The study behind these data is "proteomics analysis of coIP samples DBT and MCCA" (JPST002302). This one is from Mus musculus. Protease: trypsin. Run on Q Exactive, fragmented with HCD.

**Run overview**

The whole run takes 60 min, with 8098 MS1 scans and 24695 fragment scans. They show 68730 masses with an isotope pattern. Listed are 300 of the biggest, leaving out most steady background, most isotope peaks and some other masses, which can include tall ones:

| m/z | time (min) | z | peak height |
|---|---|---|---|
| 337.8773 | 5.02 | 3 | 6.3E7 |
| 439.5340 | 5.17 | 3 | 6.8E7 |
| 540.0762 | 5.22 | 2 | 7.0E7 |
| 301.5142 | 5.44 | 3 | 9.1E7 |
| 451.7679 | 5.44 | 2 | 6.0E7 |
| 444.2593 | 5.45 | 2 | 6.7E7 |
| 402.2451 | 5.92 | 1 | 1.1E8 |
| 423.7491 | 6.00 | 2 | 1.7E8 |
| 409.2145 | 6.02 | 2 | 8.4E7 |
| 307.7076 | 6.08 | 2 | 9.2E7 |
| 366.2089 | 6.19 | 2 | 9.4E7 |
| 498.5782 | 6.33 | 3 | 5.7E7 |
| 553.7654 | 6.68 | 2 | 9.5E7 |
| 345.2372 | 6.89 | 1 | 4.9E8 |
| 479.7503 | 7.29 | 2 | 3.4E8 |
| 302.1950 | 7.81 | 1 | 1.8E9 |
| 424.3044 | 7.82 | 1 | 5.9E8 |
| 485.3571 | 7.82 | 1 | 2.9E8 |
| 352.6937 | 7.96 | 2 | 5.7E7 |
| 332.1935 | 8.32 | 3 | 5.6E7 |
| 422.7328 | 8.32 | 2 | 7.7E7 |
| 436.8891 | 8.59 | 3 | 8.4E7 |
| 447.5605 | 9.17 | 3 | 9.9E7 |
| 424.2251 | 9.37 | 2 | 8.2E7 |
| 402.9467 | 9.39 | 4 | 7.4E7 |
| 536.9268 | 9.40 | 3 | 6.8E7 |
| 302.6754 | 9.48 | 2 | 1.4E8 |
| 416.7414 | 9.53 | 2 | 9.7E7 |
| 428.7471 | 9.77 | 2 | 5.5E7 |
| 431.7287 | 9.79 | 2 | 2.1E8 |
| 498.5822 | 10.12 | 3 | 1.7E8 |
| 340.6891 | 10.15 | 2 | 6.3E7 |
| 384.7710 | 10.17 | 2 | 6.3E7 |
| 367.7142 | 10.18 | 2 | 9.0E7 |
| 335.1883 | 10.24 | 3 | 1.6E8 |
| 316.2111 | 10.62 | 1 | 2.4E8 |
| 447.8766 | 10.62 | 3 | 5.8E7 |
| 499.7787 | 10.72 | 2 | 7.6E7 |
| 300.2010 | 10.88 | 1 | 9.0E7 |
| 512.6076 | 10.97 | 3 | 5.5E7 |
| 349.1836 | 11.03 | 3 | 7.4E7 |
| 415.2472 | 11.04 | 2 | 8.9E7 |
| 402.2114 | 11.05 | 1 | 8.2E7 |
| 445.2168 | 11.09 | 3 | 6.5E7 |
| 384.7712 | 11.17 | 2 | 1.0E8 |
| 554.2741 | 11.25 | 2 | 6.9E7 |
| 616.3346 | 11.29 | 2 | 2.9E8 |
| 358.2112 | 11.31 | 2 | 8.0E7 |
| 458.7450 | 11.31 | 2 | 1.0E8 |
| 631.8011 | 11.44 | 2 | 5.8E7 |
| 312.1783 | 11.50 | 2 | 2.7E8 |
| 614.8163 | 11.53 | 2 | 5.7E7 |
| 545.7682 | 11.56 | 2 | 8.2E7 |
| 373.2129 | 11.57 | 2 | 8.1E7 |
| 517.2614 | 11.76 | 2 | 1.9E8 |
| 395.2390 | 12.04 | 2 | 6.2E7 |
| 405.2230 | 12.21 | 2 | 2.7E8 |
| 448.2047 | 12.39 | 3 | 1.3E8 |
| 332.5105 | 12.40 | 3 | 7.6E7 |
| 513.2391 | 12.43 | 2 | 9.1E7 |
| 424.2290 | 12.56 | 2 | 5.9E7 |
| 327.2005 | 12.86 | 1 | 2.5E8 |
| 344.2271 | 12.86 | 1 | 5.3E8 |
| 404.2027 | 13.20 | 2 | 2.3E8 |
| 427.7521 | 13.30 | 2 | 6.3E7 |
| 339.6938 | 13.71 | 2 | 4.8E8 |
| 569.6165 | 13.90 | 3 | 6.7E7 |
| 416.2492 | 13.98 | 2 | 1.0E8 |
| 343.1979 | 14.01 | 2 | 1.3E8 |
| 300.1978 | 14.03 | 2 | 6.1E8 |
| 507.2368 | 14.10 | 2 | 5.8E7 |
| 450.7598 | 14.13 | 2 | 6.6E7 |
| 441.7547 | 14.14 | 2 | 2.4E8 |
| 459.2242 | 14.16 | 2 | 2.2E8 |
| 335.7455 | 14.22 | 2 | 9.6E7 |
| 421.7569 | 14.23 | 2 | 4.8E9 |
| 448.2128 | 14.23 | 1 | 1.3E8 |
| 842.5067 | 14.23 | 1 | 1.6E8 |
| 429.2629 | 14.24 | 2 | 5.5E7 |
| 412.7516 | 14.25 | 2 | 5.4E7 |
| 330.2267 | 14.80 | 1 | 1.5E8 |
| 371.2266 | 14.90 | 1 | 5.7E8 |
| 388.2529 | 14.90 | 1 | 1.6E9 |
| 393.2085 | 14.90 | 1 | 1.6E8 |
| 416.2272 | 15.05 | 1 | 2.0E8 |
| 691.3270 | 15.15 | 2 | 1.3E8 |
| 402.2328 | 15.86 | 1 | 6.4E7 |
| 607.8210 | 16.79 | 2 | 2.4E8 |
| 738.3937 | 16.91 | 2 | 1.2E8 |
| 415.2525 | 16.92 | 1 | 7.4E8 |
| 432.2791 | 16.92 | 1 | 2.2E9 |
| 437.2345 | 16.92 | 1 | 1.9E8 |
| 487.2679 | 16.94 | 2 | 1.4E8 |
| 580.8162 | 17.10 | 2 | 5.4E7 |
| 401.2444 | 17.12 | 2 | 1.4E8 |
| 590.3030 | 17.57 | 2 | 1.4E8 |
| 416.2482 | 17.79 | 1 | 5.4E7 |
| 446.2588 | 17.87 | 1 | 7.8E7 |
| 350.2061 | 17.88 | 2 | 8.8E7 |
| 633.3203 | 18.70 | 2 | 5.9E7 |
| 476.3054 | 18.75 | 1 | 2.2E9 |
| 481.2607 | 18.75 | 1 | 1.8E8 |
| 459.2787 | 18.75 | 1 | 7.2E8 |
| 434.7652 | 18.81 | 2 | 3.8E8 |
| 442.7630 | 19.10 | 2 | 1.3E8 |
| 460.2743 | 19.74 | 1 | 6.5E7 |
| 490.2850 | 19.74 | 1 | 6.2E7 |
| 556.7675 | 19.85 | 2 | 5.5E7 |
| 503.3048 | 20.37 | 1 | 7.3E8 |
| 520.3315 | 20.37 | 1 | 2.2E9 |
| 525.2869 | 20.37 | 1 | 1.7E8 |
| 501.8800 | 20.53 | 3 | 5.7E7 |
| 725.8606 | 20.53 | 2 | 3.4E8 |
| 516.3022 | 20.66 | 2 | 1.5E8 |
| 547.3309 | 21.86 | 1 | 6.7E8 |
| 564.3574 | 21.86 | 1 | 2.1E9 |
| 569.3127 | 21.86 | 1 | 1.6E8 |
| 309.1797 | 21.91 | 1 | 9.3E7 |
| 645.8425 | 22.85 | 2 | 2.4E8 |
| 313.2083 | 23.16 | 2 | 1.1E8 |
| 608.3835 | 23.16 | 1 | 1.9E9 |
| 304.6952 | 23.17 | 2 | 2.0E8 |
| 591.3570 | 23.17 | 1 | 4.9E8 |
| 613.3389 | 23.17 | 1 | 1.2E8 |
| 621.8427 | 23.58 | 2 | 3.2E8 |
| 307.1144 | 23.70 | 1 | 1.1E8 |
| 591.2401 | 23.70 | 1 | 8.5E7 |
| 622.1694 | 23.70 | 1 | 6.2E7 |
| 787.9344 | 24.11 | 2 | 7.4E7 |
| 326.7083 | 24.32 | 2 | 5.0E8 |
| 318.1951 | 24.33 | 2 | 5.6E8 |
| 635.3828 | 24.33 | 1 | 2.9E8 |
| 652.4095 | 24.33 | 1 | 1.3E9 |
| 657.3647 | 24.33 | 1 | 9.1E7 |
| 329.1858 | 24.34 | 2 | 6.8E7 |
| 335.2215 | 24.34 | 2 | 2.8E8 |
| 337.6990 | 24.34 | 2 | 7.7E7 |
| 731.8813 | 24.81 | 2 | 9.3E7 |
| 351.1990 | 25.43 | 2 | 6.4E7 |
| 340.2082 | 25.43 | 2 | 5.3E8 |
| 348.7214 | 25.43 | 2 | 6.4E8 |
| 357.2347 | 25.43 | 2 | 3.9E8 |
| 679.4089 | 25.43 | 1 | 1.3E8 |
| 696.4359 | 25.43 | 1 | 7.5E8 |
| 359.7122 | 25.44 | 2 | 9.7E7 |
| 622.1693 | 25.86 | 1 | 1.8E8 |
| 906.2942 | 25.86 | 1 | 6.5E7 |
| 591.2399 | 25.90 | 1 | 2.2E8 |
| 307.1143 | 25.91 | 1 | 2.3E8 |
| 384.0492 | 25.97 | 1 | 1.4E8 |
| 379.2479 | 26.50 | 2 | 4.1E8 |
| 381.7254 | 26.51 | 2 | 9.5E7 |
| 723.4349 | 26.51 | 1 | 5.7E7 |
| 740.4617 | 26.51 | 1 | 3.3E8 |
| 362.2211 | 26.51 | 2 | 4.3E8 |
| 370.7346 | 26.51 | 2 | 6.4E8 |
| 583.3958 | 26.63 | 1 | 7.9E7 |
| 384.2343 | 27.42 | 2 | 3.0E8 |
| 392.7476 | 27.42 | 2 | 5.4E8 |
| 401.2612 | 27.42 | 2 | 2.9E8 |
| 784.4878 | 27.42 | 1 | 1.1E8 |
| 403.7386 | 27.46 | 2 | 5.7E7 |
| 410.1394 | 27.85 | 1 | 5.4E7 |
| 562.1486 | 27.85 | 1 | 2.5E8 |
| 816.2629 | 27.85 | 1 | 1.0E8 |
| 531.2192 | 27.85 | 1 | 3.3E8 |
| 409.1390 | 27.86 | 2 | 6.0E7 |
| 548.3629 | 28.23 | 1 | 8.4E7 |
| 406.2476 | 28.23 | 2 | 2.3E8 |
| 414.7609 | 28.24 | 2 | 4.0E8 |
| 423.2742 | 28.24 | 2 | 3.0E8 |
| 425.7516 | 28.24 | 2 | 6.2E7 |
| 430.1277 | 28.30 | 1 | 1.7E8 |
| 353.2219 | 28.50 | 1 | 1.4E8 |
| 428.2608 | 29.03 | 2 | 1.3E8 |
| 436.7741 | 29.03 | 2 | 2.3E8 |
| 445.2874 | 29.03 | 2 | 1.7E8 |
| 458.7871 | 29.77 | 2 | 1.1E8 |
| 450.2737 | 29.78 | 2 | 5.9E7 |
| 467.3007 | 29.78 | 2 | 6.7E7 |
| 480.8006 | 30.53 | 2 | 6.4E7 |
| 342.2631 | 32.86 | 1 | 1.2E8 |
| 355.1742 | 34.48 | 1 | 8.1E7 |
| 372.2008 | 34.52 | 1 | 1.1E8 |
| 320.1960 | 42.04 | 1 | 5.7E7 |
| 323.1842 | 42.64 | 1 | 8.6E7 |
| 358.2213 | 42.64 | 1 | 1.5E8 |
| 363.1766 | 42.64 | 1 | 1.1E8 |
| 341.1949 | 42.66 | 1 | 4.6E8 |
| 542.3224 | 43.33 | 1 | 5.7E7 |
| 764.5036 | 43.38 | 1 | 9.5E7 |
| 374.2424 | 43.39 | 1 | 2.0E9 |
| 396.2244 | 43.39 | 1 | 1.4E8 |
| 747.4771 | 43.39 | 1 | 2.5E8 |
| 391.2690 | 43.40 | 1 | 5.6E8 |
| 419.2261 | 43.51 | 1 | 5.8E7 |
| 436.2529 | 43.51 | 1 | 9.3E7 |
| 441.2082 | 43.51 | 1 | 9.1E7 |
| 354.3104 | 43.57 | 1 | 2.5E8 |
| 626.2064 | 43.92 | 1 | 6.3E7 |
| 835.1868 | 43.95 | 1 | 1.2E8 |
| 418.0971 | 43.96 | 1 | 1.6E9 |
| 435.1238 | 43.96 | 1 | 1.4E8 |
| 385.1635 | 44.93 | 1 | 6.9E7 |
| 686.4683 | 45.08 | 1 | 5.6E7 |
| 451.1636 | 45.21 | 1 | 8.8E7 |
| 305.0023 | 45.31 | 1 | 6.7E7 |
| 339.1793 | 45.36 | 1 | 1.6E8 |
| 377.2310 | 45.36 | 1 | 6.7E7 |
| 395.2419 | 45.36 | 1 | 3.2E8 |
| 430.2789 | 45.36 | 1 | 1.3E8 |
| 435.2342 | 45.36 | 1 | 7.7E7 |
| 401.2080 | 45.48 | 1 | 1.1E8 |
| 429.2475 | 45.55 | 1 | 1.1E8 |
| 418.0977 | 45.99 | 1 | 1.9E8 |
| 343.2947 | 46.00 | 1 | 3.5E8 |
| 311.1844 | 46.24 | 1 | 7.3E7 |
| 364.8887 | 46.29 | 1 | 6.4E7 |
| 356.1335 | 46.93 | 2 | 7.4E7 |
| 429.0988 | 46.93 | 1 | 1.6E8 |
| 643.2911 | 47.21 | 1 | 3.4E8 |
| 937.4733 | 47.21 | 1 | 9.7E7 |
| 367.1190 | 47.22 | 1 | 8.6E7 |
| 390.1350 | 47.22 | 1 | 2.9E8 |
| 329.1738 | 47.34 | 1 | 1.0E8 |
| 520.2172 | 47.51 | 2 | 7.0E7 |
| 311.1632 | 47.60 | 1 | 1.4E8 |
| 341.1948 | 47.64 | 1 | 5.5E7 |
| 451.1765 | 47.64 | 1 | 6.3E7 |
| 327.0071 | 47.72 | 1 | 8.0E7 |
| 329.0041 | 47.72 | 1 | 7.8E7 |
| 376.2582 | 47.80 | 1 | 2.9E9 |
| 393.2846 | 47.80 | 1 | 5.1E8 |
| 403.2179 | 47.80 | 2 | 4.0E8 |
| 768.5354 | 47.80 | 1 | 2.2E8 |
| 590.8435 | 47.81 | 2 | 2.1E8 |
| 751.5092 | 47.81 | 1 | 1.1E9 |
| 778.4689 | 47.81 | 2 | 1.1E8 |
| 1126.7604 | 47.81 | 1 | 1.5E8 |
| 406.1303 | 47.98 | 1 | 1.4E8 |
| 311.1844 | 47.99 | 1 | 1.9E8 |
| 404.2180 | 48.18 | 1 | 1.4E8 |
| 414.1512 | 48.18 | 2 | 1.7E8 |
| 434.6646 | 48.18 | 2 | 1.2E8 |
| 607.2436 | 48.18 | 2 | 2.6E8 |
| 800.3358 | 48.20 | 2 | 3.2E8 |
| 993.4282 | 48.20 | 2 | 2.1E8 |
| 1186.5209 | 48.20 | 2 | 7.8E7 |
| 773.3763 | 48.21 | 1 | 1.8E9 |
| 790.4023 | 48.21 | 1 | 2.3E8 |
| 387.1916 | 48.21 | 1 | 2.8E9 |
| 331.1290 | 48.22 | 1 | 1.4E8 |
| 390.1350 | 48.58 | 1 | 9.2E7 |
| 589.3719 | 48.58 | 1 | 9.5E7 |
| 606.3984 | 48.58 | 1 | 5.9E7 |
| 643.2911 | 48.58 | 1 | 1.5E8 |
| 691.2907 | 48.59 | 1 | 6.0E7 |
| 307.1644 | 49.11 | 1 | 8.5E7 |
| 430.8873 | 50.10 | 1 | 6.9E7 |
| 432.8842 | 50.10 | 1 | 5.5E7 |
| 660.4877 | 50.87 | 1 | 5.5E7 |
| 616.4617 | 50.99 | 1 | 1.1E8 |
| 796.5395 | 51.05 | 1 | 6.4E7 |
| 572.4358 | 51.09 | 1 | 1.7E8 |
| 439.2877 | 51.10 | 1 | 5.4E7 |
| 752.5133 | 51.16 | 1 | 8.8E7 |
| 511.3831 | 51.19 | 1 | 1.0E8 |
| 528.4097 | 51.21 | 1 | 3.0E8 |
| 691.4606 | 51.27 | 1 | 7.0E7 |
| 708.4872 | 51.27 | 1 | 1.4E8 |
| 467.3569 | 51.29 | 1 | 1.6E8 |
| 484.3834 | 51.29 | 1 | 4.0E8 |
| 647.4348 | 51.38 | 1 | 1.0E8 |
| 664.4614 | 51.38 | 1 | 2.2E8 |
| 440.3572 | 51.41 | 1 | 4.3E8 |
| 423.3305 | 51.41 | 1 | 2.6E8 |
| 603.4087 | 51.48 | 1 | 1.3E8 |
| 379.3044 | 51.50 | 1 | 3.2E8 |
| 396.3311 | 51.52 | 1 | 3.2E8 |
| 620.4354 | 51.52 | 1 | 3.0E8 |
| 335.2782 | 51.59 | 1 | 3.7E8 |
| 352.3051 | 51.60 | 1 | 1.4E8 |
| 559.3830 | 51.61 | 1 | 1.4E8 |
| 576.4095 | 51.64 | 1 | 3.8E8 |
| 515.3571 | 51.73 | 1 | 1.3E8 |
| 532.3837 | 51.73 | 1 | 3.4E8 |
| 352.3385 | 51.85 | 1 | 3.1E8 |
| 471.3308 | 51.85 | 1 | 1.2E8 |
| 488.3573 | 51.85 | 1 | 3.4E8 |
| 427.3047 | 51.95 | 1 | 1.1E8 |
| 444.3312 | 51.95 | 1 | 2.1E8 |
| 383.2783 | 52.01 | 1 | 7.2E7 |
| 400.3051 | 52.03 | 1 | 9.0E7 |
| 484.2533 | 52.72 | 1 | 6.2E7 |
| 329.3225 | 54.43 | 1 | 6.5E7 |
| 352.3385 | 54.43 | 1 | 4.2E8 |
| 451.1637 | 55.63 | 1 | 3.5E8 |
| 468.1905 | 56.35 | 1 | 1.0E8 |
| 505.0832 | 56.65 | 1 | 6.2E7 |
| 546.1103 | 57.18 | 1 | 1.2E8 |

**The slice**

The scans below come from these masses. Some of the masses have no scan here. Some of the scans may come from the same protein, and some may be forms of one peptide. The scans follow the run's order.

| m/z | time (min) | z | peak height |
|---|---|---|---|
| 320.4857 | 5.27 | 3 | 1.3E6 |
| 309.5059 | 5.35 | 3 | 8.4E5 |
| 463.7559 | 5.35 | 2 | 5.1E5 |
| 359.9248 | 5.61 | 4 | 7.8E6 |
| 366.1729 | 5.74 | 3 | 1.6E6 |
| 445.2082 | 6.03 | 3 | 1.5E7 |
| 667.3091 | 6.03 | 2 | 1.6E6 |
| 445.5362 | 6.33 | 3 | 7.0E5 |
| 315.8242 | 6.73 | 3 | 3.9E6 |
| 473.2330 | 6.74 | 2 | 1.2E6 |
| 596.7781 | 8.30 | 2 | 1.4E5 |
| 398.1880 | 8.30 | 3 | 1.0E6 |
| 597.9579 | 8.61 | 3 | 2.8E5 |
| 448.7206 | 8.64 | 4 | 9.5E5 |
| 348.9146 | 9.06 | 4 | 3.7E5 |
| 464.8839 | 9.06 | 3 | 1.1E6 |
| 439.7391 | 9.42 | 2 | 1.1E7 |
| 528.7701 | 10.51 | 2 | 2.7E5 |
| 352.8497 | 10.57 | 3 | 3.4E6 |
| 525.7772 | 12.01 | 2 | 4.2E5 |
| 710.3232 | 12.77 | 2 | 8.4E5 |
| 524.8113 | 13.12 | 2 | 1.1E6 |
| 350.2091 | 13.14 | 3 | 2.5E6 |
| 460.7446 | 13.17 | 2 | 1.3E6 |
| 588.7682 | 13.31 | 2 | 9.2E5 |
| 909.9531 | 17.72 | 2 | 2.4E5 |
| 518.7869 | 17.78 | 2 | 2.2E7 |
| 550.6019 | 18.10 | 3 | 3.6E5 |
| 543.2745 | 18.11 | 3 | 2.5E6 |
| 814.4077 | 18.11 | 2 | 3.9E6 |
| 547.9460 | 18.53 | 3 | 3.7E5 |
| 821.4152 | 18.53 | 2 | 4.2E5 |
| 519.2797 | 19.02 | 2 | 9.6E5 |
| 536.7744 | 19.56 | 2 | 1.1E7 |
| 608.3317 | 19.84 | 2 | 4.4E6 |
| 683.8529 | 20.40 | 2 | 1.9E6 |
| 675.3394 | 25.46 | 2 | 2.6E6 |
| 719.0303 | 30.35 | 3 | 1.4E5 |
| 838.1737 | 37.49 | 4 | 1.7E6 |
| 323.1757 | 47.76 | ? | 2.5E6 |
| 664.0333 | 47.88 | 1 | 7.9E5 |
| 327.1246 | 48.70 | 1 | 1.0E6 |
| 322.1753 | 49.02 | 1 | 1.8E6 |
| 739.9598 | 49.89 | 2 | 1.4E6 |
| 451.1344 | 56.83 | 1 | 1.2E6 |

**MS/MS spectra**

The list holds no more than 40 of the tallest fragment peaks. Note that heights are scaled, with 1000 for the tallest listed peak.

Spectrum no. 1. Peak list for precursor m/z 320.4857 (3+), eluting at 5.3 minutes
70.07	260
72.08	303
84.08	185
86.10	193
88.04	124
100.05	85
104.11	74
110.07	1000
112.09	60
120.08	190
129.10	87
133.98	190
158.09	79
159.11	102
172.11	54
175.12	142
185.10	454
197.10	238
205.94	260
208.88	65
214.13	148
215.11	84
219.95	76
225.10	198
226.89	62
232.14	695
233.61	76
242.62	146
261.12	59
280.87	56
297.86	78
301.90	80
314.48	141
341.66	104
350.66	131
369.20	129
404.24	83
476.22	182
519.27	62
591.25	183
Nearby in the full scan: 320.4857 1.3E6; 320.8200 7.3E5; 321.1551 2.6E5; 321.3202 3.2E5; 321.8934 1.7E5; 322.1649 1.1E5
Sequence: GRFDDHGR (very strong)
Assigned peaks: 175.12 is y1; 232.14 is y2; 369.20 is y3; 185.10 is y3(2+); 242.62 is y4(2+); 214.13 is b2; 476.22 is b4; 591.25 is b5; 158.09 is y1-NH3; 215.11 is y2-NH3; 233.61 is y4-H2O(2+); 197.10 is b2-NH3; 314.48 is prec-H2O(3+); 88.04 is imm D; 110.07 is imm H; 112.09 is imm R-NH3; 120.08 is imm F

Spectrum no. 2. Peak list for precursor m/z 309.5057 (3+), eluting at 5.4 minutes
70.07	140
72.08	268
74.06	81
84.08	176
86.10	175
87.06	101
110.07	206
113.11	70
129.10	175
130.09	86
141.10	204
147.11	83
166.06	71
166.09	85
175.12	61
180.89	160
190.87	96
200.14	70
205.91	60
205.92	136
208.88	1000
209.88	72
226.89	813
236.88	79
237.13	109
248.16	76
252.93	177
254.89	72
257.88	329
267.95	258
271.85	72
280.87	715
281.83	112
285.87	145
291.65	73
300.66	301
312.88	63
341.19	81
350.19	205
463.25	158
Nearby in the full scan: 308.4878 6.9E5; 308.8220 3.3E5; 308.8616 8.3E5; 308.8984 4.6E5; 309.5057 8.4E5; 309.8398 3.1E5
Sequence: NLVHSGATK (very strong)
Assigned peaks: 147.11 is y1; 74.06 is y1(2+); 248.16 is y2; 463.25 is y5; 300.66 is y6(2+); 350.19 is y7(2+); 129.10 is y1-H2O; 130.09 is y1-NH3; 291.65 is y6-H2O(2+); 341.19 is y7-H2O(2+); 87.06 is a1; 200.14 is a2; 72.08 is imm V; 84.08 is imm K-NH3; 86.10 is imm L/I; 110.07 is imm H

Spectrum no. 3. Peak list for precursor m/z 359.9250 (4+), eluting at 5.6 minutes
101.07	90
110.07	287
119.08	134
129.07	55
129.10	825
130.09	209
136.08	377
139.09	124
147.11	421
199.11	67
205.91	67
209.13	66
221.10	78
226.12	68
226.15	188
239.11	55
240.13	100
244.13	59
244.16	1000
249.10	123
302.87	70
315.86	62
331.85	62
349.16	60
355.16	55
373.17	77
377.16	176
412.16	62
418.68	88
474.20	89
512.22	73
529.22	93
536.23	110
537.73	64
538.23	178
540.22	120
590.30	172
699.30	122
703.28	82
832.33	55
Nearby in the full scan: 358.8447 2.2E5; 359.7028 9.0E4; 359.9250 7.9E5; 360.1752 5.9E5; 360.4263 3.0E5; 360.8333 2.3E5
Sequence: TQQHYYEKDPK (weak)
Assigned peaks: 147.11 is y1; 244.16 is y2; 129.10 is y1-H2O; 130.09 is y1-NH3; 226.15 is y2-H2O; 239.11 is b4-H2O(2+); 355.16 is int. EKD-H2O; 373.17 is int. EKD; 536.23 is int. YEKD; 101.07 is imm Q; 110.07 is imm H; 136.08 is imm Y

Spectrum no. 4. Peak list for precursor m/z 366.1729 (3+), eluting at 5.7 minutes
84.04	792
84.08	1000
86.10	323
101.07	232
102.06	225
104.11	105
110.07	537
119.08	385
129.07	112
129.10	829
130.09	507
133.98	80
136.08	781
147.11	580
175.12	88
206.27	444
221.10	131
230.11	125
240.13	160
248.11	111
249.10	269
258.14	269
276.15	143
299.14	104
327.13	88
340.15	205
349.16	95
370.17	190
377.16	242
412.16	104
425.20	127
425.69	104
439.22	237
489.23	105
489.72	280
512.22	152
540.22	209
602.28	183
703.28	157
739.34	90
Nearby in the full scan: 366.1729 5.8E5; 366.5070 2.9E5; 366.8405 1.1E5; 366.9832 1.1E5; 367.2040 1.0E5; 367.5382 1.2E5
Sequence: TQQHYYEK (very strong)
Assigned peaks: 147.11 is y1; 276.15 is y2; 439.22 is y3; 602.28 is y4; 739.34 is y5; 370.17 is y5(2+); 230.11 is b2; 129.10 is y1-H2O; 130.09 is y1-NH3; 258.14 is y2-H2O; 425.20 is y6-H2O(2+); 425.69 is y6-NH3(2+); 489.23 is y7-H2O(2+); 489.72 is y7-NH3(2+); 84.04 is imm E-H2O; 84.08 is imm K-NH3; 101.07 is imm Q; 102.06 is imm E; 110.07 is imm H; 136.08 is imm Y

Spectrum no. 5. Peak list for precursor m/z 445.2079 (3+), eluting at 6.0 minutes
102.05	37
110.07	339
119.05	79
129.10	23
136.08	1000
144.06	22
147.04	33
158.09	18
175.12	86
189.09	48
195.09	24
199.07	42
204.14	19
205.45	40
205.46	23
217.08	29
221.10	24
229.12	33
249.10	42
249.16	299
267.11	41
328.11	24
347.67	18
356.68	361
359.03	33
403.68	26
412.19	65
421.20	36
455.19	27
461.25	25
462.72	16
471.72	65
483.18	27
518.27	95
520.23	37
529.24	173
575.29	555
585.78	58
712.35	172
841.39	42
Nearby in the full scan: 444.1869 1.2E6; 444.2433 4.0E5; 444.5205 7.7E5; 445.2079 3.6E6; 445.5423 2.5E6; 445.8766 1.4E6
Sequence: YIDTEHGGSQAR (very strong)
Assigned peaks: 175.12 is y1; 461.25 is y4; 518.27 is y5; 575.29 is y6; 712.35 is y7; 356.68 is y7(2+); 841.39 is y8; 421.20 is y8(2+); 471.72 is y9(2+); 529.24 is y10(2+); 585.78 is y11(2+); 158.09 is y1-NH3; 347.67 is y7-H2O(2+); 412.19 is y8-H2O(2+); 462.72 is y9-H2O(2+); 520.23 is y10-H2O(2+); 249.16 is a2; 189.09 is int. DT-CO; 195.09 is int. HG; 199.07 is int. DT-H2O; 217.08 is int. DT; 229.12 is int. ID; 249.10 is int. EH-H2O; 267.11 is int. EH; 483.18 is int. DTEH; 102.05 is imm E; 110.07 is imm H; 136.08 is imm Y

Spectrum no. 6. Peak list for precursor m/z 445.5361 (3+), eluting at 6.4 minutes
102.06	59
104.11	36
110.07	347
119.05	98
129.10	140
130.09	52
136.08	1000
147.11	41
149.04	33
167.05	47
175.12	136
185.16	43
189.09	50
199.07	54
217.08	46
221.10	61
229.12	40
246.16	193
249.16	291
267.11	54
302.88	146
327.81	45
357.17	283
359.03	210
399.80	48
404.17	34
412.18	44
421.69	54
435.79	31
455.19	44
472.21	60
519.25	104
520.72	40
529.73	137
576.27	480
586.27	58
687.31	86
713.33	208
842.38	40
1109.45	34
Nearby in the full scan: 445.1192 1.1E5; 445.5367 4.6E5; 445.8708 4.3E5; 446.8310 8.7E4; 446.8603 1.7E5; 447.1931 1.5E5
Relative to scan 5, the neutral mass is about 0.98 Da heavier. Shared peaks include that scan's y1. Shifted by that mass, divided by the ion's charge: scan 5's y5 to 519.25, y6 to 576.27, y7 to 713.33, y7(2+) to 357.17, y8 to 842.38.
Sequence: YIDTEHGGSQ[Deamidated]AR (strong)
Assigned peaks: 175.12 is y1; 246.16 is y2; 519.25 is y5; 576.27 is y6; 713.33 is y7; 357.17 is y7(2+); 842.38 is y8; 421.69 is y8(2+); 472.21 is y9(2+); 529.73 is y10(2+); 586.27 is y11(2+); 520.72 is y10-H2O(2+); 249.16 is a2; 189.09 is int. DT-CO; 199.07 is int. DT-H2O; 217.08 is int. DT; 229.12 is int. ID; 267.11 is int. EH; 102.06 is imm E; 110.07 is imm H; 136.08 is imm Y

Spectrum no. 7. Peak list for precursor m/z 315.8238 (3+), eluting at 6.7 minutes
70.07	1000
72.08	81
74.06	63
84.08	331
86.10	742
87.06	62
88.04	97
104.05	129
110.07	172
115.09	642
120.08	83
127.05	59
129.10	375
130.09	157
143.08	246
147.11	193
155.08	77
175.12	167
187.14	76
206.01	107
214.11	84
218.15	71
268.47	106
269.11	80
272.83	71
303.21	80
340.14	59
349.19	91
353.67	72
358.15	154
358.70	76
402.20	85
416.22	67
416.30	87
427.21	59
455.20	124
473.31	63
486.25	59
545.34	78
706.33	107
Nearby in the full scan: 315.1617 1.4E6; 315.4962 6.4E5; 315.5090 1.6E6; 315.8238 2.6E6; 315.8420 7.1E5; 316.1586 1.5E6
Sequence: AAPGYHMAK (very strong)
Assigned peaks: 147.11 is y1; 74.06 is y1(2+); 218.15 is y2; 349.19 is y3; 486.25 is y4; 706.33 is y6; 353.67 is y6(2+); 402.20 is y7(2+); 268.47 is y7(3+); 143.08 is b2; 129.10 is y1-H2O; 130.09 is y1-NH3; 115.09 is a2; 155.08 is int. PG; 269.11 is int. HM; 340.14 is int. HMA; 358.15 is int. GYH; 455.20 is int. PGYH; 70.07 is imm P; 84.08 is imm K-NH3; 104.05 is imm M; 110.07 is imm H

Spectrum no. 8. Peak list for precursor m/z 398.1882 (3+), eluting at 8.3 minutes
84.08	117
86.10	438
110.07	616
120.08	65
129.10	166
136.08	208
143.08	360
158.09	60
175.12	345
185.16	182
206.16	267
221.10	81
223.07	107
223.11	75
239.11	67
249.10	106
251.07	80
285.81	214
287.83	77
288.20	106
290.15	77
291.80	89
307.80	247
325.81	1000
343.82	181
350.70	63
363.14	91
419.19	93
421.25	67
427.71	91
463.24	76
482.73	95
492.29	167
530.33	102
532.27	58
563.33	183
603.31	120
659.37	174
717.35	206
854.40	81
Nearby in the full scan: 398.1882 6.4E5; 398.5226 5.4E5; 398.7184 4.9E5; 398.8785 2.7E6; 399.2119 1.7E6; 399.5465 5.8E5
Sequence: SM[Dioxidation]QNHAAVFR (strong)
Assigned peaks: 175.12 is y1; 421.25 is y3; 492.29 is y4; 563.33 is y5; 350.70 is y6(2+); 251.07 is b2; 158.09 is y1-NH3; 463.24 is y8-NH3(2+); 223.07 is a2; 110.07 is imm H; 120.08 is imm F

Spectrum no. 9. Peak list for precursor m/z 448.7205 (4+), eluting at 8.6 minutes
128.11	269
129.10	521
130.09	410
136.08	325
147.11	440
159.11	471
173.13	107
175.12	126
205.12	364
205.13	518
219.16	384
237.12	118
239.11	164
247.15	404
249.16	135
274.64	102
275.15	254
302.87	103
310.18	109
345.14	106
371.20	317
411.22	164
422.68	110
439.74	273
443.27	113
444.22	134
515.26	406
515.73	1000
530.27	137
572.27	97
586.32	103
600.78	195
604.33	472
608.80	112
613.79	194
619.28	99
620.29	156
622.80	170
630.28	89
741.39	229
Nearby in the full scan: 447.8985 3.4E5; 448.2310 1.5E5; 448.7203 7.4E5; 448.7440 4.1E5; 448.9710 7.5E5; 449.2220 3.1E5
Sequence: SVGRDDREDITHTYK (very strong)
Assigned peaks: 147.11 is y1; 310.18 is y2; 411.22 is y3; 274.64 is y4(2+); 515.26 is b5; 630.28 is b6; 515.73 is b9(2+); 572.27 is b10(2+); 622.80 is b11(2+); 129.10 is y1-H2O; 130.09 is y1-NH3; 530.27 is y4-H2O; 613.79 is b11-H2O(2+); 159.11 is a2; 444.22 is prec-H2O(4+); 239.11 is int. TH; 136.08 is imm Y

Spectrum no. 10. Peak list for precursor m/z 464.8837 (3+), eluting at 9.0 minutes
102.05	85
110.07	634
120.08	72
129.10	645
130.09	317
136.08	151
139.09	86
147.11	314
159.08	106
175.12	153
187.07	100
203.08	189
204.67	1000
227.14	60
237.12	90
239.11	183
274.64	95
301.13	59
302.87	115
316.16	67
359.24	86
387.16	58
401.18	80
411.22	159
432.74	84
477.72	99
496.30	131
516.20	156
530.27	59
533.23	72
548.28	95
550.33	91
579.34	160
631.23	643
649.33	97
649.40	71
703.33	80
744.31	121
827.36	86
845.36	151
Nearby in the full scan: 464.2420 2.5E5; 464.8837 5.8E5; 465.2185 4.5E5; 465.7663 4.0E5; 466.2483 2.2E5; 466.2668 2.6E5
Relative to scan 9, the neutral mass is about 399.22 Da lighter. Recurring here: that scan's y1, y3 and y4(2+).
Sequence: DDREDITHTYK (very strong)
Assigned peaks: 147.11 is y1; 411.22 is y3; 548.28 is y4; 274.64 is y4(2+); 649.33 is y5; 387.16 is b3; 516.20 is b4; 631.23 is b5; 744.31 is b6; 845.36 is b7; 129.10 is y1-H2O; 130.09 is y1-NH3; 530.27 is y4-H2O; 316.16 is y5-H2O(2+); 827.36 is b7-H2O; 533.23 is b9-H2O(2+); 239.11 is int. TH; 401.18 is int. DRE; 102.05 is imm E; 110.07 is imm H; 136.08 is imm Y

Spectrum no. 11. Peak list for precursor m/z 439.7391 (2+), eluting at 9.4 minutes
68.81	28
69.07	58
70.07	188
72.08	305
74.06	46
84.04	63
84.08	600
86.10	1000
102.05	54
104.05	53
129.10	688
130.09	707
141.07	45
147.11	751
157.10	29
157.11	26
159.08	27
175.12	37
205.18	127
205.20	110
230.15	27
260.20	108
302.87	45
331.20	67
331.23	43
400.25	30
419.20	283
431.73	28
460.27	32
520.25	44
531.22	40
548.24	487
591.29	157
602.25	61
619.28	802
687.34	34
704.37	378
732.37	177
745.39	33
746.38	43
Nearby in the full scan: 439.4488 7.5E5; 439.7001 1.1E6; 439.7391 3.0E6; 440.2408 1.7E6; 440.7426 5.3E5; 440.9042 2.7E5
Sequence: RFDEAIK (very strong)
Assigned peaks: 147.11 is y1; 260.20 is y2; 331.23 is y3; 460.27 is y4; 419.20 is b3; 548.24 is b4; 619.28 is b5; 732.37 is b6; 129.10 is y1-H2O; 130.09 is y1-NH3; 531.22 is b4-NH3; 602.25 is b5-NH3; 520.25 is a4; 591.29 is a5; 704.37 is a6; 84.04 is imm E-H2O; 84.08 is imm K-NH3; 86.10 is imm L/I; 102.05 is imm E

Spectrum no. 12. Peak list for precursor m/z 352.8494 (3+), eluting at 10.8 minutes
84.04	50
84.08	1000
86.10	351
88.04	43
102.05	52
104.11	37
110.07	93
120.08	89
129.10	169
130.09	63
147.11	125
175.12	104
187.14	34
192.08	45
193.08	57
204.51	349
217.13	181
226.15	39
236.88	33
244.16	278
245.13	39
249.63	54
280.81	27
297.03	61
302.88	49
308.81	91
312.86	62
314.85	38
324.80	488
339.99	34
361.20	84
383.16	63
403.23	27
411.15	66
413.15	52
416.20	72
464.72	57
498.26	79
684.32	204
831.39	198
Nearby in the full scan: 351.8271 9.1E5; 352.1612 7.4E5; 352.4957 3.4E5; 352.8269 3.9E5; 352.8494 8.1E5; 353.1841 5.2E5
Sequence: KPFGEHWR (very strong)
Assigned peaks: 175.12 is y1; 361.20 is y2; 498.26 is y3; 249.63 is y3(2+); 684.32 is y5; 831.39 is y6; 416.20 is y6(2+); 464.72 is y7(2+); 226.15 is b2; 84.04 is imm E-H2O; 84.08 is imm K-NH3; 102.05 is imm E; 110.07 is imm H; 120.08 is imm F

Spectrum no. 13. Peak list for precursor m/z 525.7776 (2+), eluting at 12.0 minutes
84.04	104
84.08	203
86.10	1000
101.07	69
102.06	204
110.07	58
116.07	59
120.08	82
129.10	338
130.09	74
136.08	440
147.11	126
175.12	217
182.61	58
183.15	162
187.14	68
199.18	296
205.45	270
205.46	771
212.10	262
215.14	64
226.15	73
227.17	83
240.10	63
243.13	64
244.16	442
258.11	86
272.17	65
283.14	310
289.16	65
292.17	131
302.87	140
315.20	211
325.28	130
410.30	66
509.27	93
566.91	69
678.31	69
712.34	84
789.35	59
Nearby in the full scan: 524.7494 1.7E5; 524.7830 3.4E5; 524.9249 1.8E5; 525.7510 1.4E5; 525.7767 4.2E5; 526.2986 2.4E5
Sequence: none found

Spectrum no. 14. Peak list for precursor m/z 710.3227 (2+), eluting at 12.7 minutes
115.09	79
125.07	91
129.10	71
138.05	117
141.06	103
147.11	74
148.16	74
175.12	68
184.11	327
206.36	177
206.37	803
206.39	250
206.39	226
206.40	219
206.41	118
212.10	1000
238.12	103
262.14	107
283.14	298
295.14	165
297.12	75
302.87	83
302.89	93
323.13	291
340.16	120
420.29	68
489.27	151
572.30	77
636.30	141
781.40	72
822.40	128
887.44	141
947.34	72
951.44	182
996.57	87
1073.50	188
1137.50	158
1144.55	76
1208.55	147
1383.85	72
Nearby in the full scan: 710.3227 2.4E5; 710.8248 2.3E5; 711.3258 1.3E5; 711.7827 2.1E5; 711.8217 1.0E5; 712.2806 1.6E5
Sequence: [Delta:H(2)C(2)]-ANAGEESVM[Oxidation]NLDK (strong)
Assigned peaks: 147.11 is y1; 262.14 is y2; 489.27 is y4; 636.30 is y5; 822.40 is y7; 951.44 is y8; 1137.50 is y10; 1208.55 is y11; 212.10 is b2; 283.14 is b3; 340.16 is b4; 129.10 is y1-H2O; 572.30 is y5-CH4SO; 887.44 is y8-CH4SO; 1073.50 is y10-CH4SO; 1144.55 is y11-CH4SO; 323.13 is b4-NH3; 184.11 is a2

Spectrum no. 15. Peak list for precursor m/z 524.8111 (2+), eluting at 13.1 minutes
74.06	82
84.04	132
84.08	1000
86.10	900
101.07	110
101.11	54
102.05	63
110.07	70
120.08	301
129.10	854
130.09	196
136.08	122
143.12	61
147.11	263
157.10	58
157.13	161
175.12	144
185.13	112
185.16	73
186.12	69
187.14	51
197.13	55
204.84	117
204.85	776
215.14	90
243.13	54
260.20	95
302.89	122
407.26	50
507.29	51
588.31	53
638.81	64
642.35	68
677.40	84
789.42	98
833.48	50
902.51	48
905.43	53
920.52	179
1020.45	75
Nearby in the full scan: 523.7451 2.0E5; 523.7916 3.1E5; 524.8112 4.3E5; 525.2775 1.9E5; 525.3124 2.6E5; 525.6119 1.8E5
Sequence: KSGVGNVFIK (very strong)
Assigned peaks: 147.11 is y1; 260.20 is y2; 407.26 is y3; 677.40 is y6; 833.48 is y8; 920.52 is y9; 642.35 is b7; 789.42 is b8; 902.51 is b9; 129.10 is y1-H2O; 130.09 is y1-NH3; 101.11 is a1; 84.08 is imm K-NH3; 86.10 is imm L/I; 120.08 is imm F

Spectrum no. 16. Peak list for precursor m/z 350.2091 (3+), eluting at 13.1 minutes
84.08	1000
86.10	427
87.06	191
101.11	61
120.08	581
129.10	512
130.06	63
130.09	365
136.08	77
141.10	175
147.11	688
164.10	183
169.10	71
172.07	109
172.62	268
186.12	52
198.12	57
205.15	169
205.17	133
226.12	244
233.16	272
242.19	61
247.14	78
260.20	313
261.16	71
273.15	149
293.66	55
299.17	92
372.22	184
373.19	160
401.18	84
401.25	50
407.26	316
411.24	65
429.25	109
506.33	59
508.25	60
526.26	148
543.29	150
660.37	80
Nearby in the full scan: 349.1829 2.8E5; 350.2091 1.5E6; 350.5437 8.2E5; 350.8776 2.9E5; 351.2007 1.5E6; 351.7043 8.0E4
The same neutral mass as scan 15, in a different charge state and at about the same time. The peaks in common include that scan's y1, y2 and y3.
Sequence: KSGVGNVFIK (very strong)
Assigned peaks: 147.11 is y1; 260.20 is y2; 407.26 is y3; 506.33 is y4; 273.15 is b3; 372.22 is b4; 429.25 is b5; 543.29 is b6; 129.10 is y1-H2O; 130.09 is y1-NH3; 242.19 is y2-H2O; 660.37 is y6-NH3; 198.12 is b2-H2O; 411.24 is b5-H2O; 526.26 is b6-NH3; 101.11 is a1; 401.25 is a5; 172.07 is int. GN; 233.16 is int. FI-CO; 247.14 is int. VF; 261.16 is int. FI; 84.08 is imm K-NH3; 86.10 is imm L/I; 87.06 is imm N; 120.08 is imm F

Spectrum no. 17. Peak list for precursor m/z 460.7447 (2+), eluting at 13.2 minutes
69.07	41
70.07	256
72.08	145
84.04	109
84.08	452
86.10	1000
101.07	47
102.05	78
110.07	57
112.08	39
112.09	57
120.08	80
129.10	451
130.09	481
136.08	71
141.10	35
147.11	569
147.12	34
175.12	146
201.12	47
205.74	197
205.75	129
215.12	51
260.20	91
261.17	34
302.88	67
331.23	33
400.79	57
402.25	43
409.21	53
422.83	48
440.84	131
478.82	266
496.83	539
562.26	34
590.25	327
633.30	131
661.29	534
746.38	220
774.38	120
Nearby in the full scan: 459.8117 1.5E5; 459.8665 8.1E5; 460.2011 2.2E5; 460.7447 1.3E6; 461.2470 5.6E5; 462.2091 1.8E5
Compared with scan 11, this peptide measures about 42.01 Da heavier. Shared peaks include that scan's y1, y2 and y3. Shifted by that mass: that scan's b4 to 590.25, b5 to 661.29, b6 to 774.38.
Sequence: [Acetyl]-RFDEAIK (moderate)
Assigned peaks: 147.11 is y1; 260.20 is y2; 331.23 is y3; 590.25 is b4; 661.29 is b5; 774.38 is b6; 129.10 is y1-H2O; 130.09 is y1-NH3; 562.26 is a4; 633.30 is a5; 746.38 is a6; 84.04 is imm E-H2O; 84.08 is imm K-NH3; 86.10 is imm L/I; 102.05 is imm E; 112.09 is imm R-NH3; 120.08 is imm F

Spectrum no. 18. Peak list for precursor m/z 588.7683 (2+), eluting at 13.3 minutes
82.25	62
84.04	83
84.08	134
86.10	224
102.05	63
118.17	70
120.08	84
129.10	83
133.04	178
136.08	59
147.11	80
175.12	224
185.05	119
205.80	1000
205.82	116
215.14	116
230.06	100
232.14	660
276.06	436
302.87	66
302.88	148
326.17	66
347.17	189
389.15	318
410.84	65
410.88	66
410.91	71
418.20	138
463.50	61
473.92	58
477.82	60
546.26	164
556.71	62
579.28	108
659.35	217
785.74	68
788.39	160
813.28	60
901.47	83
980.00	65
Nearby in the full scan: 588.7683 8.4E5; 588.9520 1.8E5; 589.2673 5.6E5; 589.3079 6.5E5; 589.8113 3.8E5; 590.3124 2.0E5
Sequence: C[Carbamidomethyl]DLEIQAN[Deamidated]GR (very strong)
Assigned peaks: 175.12 is y1; 232.14 is y2; 347.17 is y3; 418.20 is y4; 546.26 is y5; 659.35 is y6; 788.39 is y7; 901.47 is y8; 276.06 is b2; 389.15 is b3; 133.04 is a1; 84.04 is imm E-H2O; 86.10 is imm L/I; 102.05 is imm E

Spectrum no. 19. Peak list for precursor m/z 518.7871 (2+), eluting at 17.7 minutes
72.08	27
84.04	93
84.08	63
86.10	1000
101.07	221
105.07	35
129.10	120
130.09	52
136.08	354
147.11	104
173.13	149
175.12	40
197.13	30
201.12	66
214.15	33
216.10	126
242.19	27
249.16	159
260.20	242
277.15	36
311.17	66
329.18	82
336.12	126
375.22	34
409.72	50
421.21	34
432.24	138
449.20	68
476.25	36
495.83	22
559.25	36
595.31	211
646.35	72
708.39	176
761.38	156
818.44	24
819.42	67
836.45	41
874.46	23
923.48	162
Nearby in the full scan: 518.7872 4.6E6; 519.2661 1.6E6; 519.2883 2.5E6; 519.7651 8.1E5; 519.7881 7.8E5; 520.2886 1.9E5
Sequence: ISQLYGDLK (very strong)
Assigned peaks: 147.11 is y1; 260.20 is y2; 375.22 is y3; 432.24 is y4; 595.31 is y5; 708.39 is y6; 836.45 is y7; 923.48 is y8; 201.12 is b2; 329.18 is b3; 129.10 is y1-H2O; 130.09 is y1-NH3; 242.19 is y2-H2O; 818.44 is y7-H2O; 819.42 is y7-NH3; 409.72 is y7-H2O(2+); 311.17 is b3-H2O; 173.13 is a2; 216.10 is int. SQ; 249.16 is int. LY-CO; 277.15 is int. LY; 336.12 is int. YGD; 449.20 is int. LYGD; 84.04 is imm Q-NH3; 84.08 is imm K-NH3; 86.10 is imm L/I; 101.07 is imm Q; 136.08 is imm Y

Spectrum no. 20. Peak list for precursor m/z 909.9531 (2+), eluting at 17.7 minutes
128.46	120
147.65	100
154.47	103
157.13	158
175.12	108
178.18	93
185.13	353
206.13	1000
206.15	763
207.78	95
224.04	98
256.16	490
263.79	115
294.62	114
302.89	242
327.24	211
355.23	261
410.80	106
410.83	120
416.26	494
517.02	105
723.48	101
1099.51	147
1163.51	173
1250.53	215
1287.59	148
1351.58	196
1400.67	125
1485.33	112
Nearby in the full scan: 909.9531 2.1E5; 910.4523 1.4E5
Sequence: AIAVLTSGGDAQGM[Oxidation]N[Deamidated]AAVR (strong); AIAVLTSGGDAQ[Deamidated]GM[Oxidation]NAAVR (very weak)
Assigned peaks, assuming the first: 175.12 is y1; 416.26 is y4; 1163.51 is y12; 1250.53 is y13; 1351.58 is y14; 185.13 is b2; 256.16 is b3; 355.23 is b4; 1099.51 is y12-CH4SO; 1287.59 is y14-CH4SO; 1400.67 is y15-CH4SO; 157.13 is a2; 327.24 is a4

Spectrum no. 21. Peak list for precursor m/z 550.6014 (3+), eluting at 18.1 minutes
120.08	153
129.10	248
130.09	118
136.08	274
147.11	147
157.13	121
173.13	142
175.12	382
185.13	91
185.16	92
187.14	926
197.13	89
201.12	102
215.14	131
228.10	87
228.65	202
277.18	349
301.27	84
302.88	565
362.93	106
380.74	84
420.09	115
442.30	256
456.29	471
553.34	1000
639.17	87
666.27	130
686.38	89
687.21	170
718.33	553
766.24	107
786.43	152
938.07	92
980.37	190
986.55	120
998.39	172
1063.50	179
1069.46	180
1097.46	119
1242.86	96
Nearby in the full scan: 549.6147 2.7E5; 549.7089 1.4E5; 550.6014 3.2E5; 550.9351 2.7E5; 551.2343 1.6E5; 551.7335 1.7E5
Sequence: TLNEADC[Carbamidomethyl]ATVPPAIR, carrying a sodium ion in place of a proton (+21.982 Da) at an undetermined site (weak)
Assigned peaks: 175.12 is y1; 456.29 is y4; 228.65 is y4(2+); 553.34 is y5; 277.18 is y5(2+); 718.33 is y13(2+); 215.14 is b2; 666.27 is b6; 998.39 is b9; 1097.46 is b10; 197.13 is b2-H2O; 980.37 is b9-H2O; 187.14 is a2; 1069.46 is a10; 157.13 is int. AI-CO; 173.13 is int. TV-CO; 185.13 is int. AI; 201.12 is int. TV

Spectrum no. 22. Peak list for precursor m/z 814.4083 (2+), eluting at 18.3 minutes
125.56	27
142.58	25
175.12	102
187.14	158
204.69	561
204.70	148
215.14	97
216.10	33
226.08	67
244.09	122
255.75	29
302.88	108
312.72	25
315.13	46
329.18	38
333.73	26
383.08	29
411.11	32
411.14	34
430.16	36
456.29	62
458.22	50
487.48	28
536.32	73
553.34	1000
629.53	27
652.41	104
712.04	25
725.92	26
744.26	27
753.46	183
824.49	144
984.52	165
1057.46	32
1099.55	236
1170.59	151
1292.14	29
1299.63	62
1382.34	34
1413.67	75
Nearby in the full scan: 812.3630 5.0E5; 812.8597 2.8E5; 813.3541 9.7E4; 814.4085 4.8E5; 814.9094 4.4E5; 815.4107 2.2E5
Sequence: TLNEADC[Carbamidomethyl]ATVPPAIR (very strong)
Assigned peaks: 175.12 is y1; 456.29 is y4; 553.34 is y5; 652.41 is y6; 753.46 is y7; 824.49 is y8; 984.52 is y9; 1099.55 is y10; 1170.59 is y11; 1299.63 is y12; 1413.67 is y13; 215.14 is b2; 329.18 is b3; 458.22 is b4; 536.32 is y5-NH3; 1057.46 is b10-H2O; 187.14 is a2; 216.10 is int. NE-CO; 226.08 is int. NE-H2O; 244.09 is int. NE; 315.13 is int. NEA; 430.16 is int. NEAD

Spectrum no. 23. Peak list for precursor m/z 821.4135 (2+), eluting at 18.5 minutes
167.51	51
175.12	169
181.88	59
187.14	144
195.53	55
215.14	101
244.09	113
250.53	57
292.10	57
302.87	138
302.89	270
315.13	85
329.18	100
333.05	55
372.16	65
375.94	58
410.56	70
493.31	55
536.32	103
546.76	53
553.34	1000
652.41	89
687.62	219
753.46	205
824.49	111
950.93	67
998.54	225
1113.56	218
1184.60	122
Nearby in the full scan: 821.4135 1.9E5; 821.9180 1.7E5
Against scan 22, this peptide measures about 14.01 Da heavier. Recurring here: that scan's b2, b3, y1, y5, y6, y7 and y8. Moved by the same mass: that scan's y9 to 998.54, y10 to 1113.56, y11 to 1184.60.
Sequence: TLNEADC[Propionamide]ATVPPAIR (strong)
Assigned peaks: 175.12 is y1; 553.34 is y5; 652.41 is y6; 753.46 is y7; 824.49 is y8; 998.54 is y9; 1113.56 is y10; 1184.60 is y11; 215.14 is b2; 329.18 is b3; 536.32 is y5-NH3; 187.14 is a2; 244.09 is int. NE; 315.13 is int. NEA

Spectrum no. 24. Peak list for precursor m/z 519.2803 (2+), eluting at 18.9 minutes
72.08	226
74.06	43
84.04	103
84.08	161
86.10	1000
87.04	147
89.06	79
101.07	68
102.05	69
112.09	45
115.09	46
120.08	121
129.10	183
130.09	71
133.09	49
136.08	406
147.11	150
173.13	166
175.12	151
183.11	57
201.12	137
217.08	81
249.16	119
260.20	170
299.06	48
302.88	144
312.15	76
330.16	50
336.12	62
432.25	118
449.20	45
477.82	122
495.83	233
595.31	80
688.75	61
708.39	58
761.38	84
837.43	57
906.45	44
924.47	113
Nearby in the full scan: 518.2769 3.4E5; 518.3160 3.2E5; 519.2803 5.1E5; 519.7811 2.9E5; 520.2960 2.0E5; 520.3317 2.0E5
Compared with scan 19, this peptide measures about 0.99 Da heavier. Recurring here: scan 19's b2, y1, y2, y4, y5 and y6. Shifted by that mass: scan 19's b3 to 330.16, y7 to 837.43, y8 to 924.47.
Sequence: ISQ[Deamidated]LYGDLK (very strong)
Assigned peaks: 147.11 is y1; 260.20 is y2; 432.25 is y4; 595.31 is y5; 708.39 is y6; 837.43 is y7; 924.47 is y8; 201.12 is b2; 330.16 is b3; 129.10 is y1-H2O; 130.09 is y1-NH3; 906.45 is y8-H2O; 183.11 is b2-H2O; 312.15 is b3-H2O; 173.13 is a2; 217.08 is int. SQ[Deamidated]; 336.12 is int. YGD; 449.20 is int. LYGD; 84.08 is imm K-NH3; 86.10 is imm L/I; 136.08 is imm Y

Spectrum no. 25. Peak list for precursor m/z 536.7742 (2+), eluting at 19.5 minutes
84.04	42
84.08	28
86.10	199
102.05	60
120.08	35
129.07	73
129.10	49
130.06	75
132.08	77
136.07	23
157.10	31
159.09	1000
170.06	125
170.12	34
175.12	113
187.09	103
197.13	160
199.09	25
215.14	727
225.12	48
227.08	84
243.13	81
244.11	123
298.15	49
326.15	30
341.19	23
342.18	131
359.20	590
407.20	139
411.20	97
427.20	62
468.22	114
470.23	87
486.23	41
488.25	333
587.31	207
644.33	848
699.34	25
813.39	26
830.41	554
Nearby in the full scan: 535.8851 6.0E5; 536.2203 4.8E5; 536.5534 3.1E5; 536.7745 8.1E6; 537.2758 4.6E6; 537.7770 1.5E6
Sequence: EIWGVEPSR (very strong)
Assigned peaks: 175.12 is y1; 359.20 is y3; 488.25 is y4; 587.31 is y5; 644.33 is y6; 830.41 is y7; 243.13 is b2; 486.23 is b4; 341.19 is y3-H2O; 342.18 is y3-NH3; 470.23 is y4-H2O; 813.39 is y7-NH3; 407.20 is y7-NH3(2+); 225.12 is b2-H2O; 411.20 is b3-H2O; 468.22 is b4-H2O; 102.05 is a1; 215.14 is a2; 129.10 is int. GV-CO; 157.10 is int. GV; 244.11 is int. WG; 84.04 is imm E-H2O; 86.10 is imm L/I; 159.09 is imm W

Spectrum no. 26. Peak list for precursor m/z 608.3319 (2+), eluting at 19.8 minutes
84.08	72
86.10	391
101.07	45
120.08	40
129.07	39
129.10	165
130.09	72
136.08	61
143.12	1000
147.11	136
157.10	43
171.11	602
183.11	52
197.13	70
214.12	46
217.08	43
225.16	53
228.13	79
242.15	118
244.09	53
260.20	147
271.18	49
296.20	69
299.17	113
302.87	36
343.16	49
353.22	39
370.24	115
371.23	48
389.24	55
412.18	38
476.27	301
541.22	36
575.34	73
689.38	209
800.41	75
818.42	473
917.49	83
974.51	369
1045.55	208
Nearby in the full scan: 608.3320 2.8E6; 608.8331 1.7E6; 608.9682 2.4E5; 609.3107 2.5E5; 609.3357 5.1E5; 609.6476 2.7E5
Sequence: GLAGVENVSELK (very strong)
Assigned peaks: 147.11 is y1; 260.20 is y2; 389.24 is y3; 476.27 is y4; 575.34 is y5; 689.38 is y6; 818.42 is y7; 917.49 is y8; 974.51 is y9; 1045.55 is y10; 171.11 is b2; 242.15 is b3; 299.17 is b4; 129.10 is y1-H2O; 130.09 is y1-NH3; 371.23 is y3-H2O; 800.41 is y7-H2O; 143.12 is a2; 271.18 is a4; 101.07 is int. AG-CO; 129.07 is int. AG; 157.10 is int. GV; 214.12 is int. NV; 217.08 is int. SE; 228.13 is int. AGV; 244.09 is int. EN; 343.16 is int. VEN; 84.08 is imm K-NH3; 86.10 is imm L/I

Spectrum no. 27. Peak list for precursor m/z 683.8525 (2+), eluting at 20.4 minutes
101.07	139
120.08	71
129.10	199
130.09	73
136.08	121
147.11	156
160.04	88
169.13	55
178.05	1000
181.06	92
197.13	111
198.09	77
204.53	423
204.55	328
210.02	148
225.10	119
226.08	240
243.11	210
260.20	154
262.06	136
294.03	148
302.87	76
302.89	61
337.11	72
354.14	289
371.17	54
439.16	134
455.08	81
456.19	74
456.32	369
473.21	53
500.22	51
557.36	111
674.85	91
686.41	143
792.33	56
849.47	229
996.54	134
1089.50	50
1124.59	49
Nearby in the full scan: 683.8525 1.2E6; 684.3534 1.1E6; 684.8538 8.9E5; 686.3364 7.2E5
Sequence: QNQFYETPVIK (very strong)
Assigned peaks: 147.11 is y1; 260.20 is y2; 456.32 is y4; 557.36 is y5; 686.41 is y6; 849.47 is y7; 996.54 is y8; 1124.59 is y9; 243.11 is b2; 371.17 is b3; 129.10 is y1-H2O; 130.09 is y1-NH3; 225.10 is b2-H2O; 226.08 is b2-NH3; 354.14 is b3-NH3; 500.22 is b4-H2O; 792.33 is b6-H2O; 1089.50 is b9-H2O; 101.07 is a1; 674.85 is prec-H2O(2+); 169.13 is int. PV-CO; 197.13 is int. PV; 120.08 is imm F; 136.08 is imm Y

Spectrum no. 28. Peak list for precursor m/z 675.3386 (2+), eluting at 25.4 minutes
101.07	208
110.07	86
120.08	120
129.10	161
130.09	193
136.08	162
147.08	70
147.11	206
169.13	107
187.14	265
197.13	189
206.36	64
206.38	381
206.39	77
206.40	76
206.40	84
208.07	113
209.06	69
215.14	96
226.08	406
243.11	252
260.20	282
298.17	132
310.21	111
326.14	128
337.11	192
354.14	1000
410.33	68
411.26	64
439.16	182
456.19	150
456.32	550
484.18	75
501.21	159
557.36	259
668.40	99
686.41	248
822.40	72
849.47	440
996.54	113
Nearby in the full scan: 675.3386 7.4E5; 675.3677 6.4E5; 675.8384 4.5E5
Relative to scan 27, the neutral mass is about 17.03 Da lighter. The peaks in common include that scan's y1, y2, y4, y5, y6, y7 and y8. Shifted by that mass: that scan's b2 to 226.08, b3 to 354.14.
Sequence: [Gln->pyro-Glu]-QNQFYETPVIK (very strong)
Assigned peaks: 147.11 is y1; 260.20 is y2; 456.32 is y4; 557.36 is y5; 686.41 is y6; 849.47 is y7; 996.54 is y8; 226.08 is b2; 354.14 is b3; 501.21 is b4; 129.10 is y1-H2O; 130.09 is y1-NH3; 668.40 is y6-H2O; 208.07 is b2-H2O; 209.06 is b2-NH3; 337.11 is b3-NH3; 484.18 is b4-NH3; 326.14 is a3; 169.13 is int. PV-CO; 197.13 is int. PV; 243.11 is int. NQ; 298.17 is int. TPV; 310.21 is int. PVI; 411.26 is int. TPVI; 101.07 is imm Q; 120.08 is imm F; 136.08 is imm Y

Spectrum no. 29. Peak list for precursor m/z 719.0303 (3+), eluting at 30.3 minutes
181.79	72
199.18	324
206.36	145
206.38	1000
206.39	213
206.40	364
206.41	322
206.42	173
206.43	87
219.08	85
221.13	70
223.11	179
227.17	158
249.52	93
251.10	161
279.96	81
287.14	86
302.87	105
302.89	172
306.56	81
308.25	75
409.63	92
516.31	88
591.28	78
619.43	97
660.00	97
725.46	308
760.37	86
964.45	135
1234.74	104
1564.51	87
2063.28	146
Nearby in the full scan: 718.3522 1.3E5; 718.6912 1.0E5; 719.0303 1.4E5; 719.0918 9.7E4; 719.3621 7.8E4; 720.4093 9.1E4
Sequence: none found

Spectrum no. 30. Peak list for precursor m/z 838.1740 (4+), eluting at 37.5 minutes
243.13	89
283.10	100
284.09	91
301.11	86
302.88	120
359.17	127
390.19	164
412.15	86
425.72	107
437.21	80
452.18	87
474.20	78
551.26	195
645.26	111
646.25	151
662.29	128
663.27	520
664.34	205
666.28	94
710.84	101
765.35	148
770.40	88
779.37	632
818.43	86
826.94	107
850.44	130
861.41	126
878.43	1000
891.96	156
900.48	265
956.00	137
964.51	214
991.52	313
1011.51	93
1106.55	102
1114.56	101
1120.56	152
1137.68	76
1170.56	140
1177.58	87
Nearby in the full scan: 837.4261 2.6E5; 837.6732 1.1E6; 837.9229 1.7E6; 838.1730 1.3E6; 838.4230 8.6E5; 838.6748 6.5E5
Sequence: LGEHNIDVLEGGEQFIDAEKIIRHPDYNK (strong)
Assigned peaks: 437.21 is b4; 551.26 is b5; 664.34 is b6; 779.37 is b7; 390.19 is b7(2+); 878.43 is b8; 991.52 is b9; 1120.56 is b10; 1177.58 is b11; 1106.55 is y19-H2O(2+); 861.41 is b8-NH3; 850.44 is a8; 243.13 is int. LE

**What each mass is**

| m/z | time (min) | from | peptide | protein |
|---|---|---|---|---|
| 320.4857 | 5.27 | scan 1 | GRFDDHGR | Ddx3y |
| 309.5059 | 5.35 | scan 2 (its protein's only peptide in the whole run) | NLVHSGATK | Blmh (rests on one peptide) |
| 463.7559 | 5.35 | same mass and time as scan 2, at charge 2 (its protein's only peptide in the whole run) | NLVHSGATK | Blmh (rests on one peptide) |
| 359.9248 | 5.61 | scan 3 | TQQHYYEKDPK (uncertain) | Pygm, if the peptide is right |
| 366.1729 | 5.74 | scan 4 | TQQHYYEK | Pygm |
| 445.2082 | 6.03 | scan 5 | YIDTEHGGSQAR | Sec23a |
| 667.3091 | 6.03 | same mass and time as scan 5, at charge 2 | YIDTEHGGSQAR | Sec23a |
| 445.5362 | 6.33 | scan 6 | YIDTEHGGSQ[Deamidated]AR | Sec23a |
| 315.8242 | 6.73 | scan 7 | AAPGYHMAK | Pygm (or a close relative) |
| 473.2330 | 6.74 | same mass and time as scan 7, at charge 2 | AAPGYHMAK | Pygm (or a close relative) |
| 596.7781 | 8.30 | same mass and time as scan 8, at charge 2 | SM[Dioxidation]QNHAAVFR | Sdha |
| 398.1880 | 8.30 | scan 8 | SM[Dioxidation]QNHAAVFR | Sdha |
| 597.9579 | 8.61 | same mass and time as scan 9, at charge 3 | SVGRDDREDITHTYK | Tgm2 |
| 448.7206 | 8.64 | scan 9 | SVGRDDREDITHTYK | Tgm2 |
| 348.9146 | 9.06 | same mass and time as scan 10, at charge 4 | DDREDITHTYK | Tgm2 |
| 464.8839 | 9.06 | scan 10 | DDREDITHTYK | Tgm2 |
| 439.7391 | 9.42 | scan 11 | RFDEAIK | Pfkm |
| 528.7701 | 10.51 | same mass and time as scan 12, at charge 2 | KPFGEHWR | Sdha |
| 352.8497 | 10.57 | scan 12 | KPFGEHWR | Sdha |
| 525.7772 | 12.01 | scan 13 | unknown | - |
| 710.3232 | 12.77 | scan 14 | [Delta:H(2)C(2)]-ANAGEESVM[Oxidation]NLDK | Sdha |
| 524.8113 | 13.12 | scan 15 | KSGVGNVFIK | Pabpc4 |
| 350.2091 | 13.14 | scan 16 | KSGVGNVFIK | Pabpc4 |
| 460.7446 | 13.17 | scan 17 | [Acetyl]-RFDEAIK (uncertain) | Pfkm, if the peptide is right |
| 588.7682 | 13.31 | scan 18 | C[Carbamidomethyl]DLEIQAN[Deamidated]GR | Tgm2 |
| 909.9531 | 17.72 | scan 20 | AIAVLTSGGDAQGM[Oxidation]N[Deamidated]AAVR (site uncertain) | Pfkm |
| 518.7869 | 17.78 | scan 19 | ISQLYGDLK | Sdha |
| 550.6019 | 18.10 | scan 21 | TLNEADC[Carbamidomethyl]ATVPPAIR with a sodium ion in place of a proton (+21.982 Da); the site is not settled (only a guess) | Sdha, if the peptide is right |
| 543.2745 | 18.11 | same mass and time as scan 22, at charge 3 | TLNEADC[Carbamidomethyl]ATVPPAIR | Sdha |
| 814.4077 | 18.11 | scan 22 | TLNEADC[Carbamidomethyl]ATVPPAIR | Sdha |
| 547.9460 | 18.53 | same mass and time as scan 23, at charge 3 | TLNEADC[Propionamide]ATVPPAIR | Sdha |
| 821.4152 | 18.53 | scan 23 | TLNEADC[Propionamide]ATVPPAIR | Sdha |
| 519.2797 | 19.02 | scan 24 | ISQ[Deamidated]LYGDLK | Sdha |
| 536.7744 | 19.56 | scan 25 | EIWGVEPSR | Pygm |
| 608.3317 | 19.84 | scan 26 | GLAGVENVSELK | Pygm |
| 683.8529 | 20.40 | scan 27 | QNQFYETPVIK | Hnrnpul1 |
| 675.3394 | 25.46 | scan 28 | [Gln->pyro-Glu]-QNQFYETPVIK | Hnrnpul1 |
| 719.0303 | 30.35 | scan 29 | unknown | - |
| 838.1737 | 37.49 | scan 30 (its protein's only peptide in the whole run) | LGEHNIDVLEGGEQFIDAEKIIRHPDYNK | RIKEN cDNA 1810009J06 gene (Q9CPN7) (rests on one peptide) |
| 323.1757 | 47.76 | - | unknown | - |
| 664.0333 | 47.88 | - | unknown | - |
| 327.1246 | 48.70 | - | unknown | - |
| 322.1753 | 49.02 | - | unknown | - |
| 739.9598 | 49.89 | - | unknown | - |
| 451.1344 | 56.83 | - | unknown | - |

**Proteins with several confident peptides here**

- Scans 4, 7, 25 and 26: 4 peptides of Glycogen phosphorylase, muscle form (Pygm, Q9WUB3). These scans cover residues 18-29, 71-78, 610-618 and 824-832 of its 842 residues. 1 of the peptides could also come from a close relative. Scan 3 may belong here too.
- Scans 8, 12, 14, 19, 22, 23 and 24: 5 peptides of Succinate dehydrogenase [ubiquinone] flavoprotein subunit, mitochondrial (Sdha, Q8K2B3). These scans cover residues 486-498, 518-527, 539-547, 616-623 and 648-662 of its 664 residues. Scan 21 may belong here too.
- Scans 9, 10 and 18: 3 peptides of Protein-glutamine gamma-glutamyltransferase 2 (Tgm2, P21981). These scans cover residues 10-19 and 430-444 of its 686 residues.
- Scans 11 and 20: 2 peptides of ATP-dependent 6-phosphofructokinase, muscle type (Pfkm, P47857). These scans cover residues 17-35 and 366-372 of its 780 residues. Scan 17 may belong here too.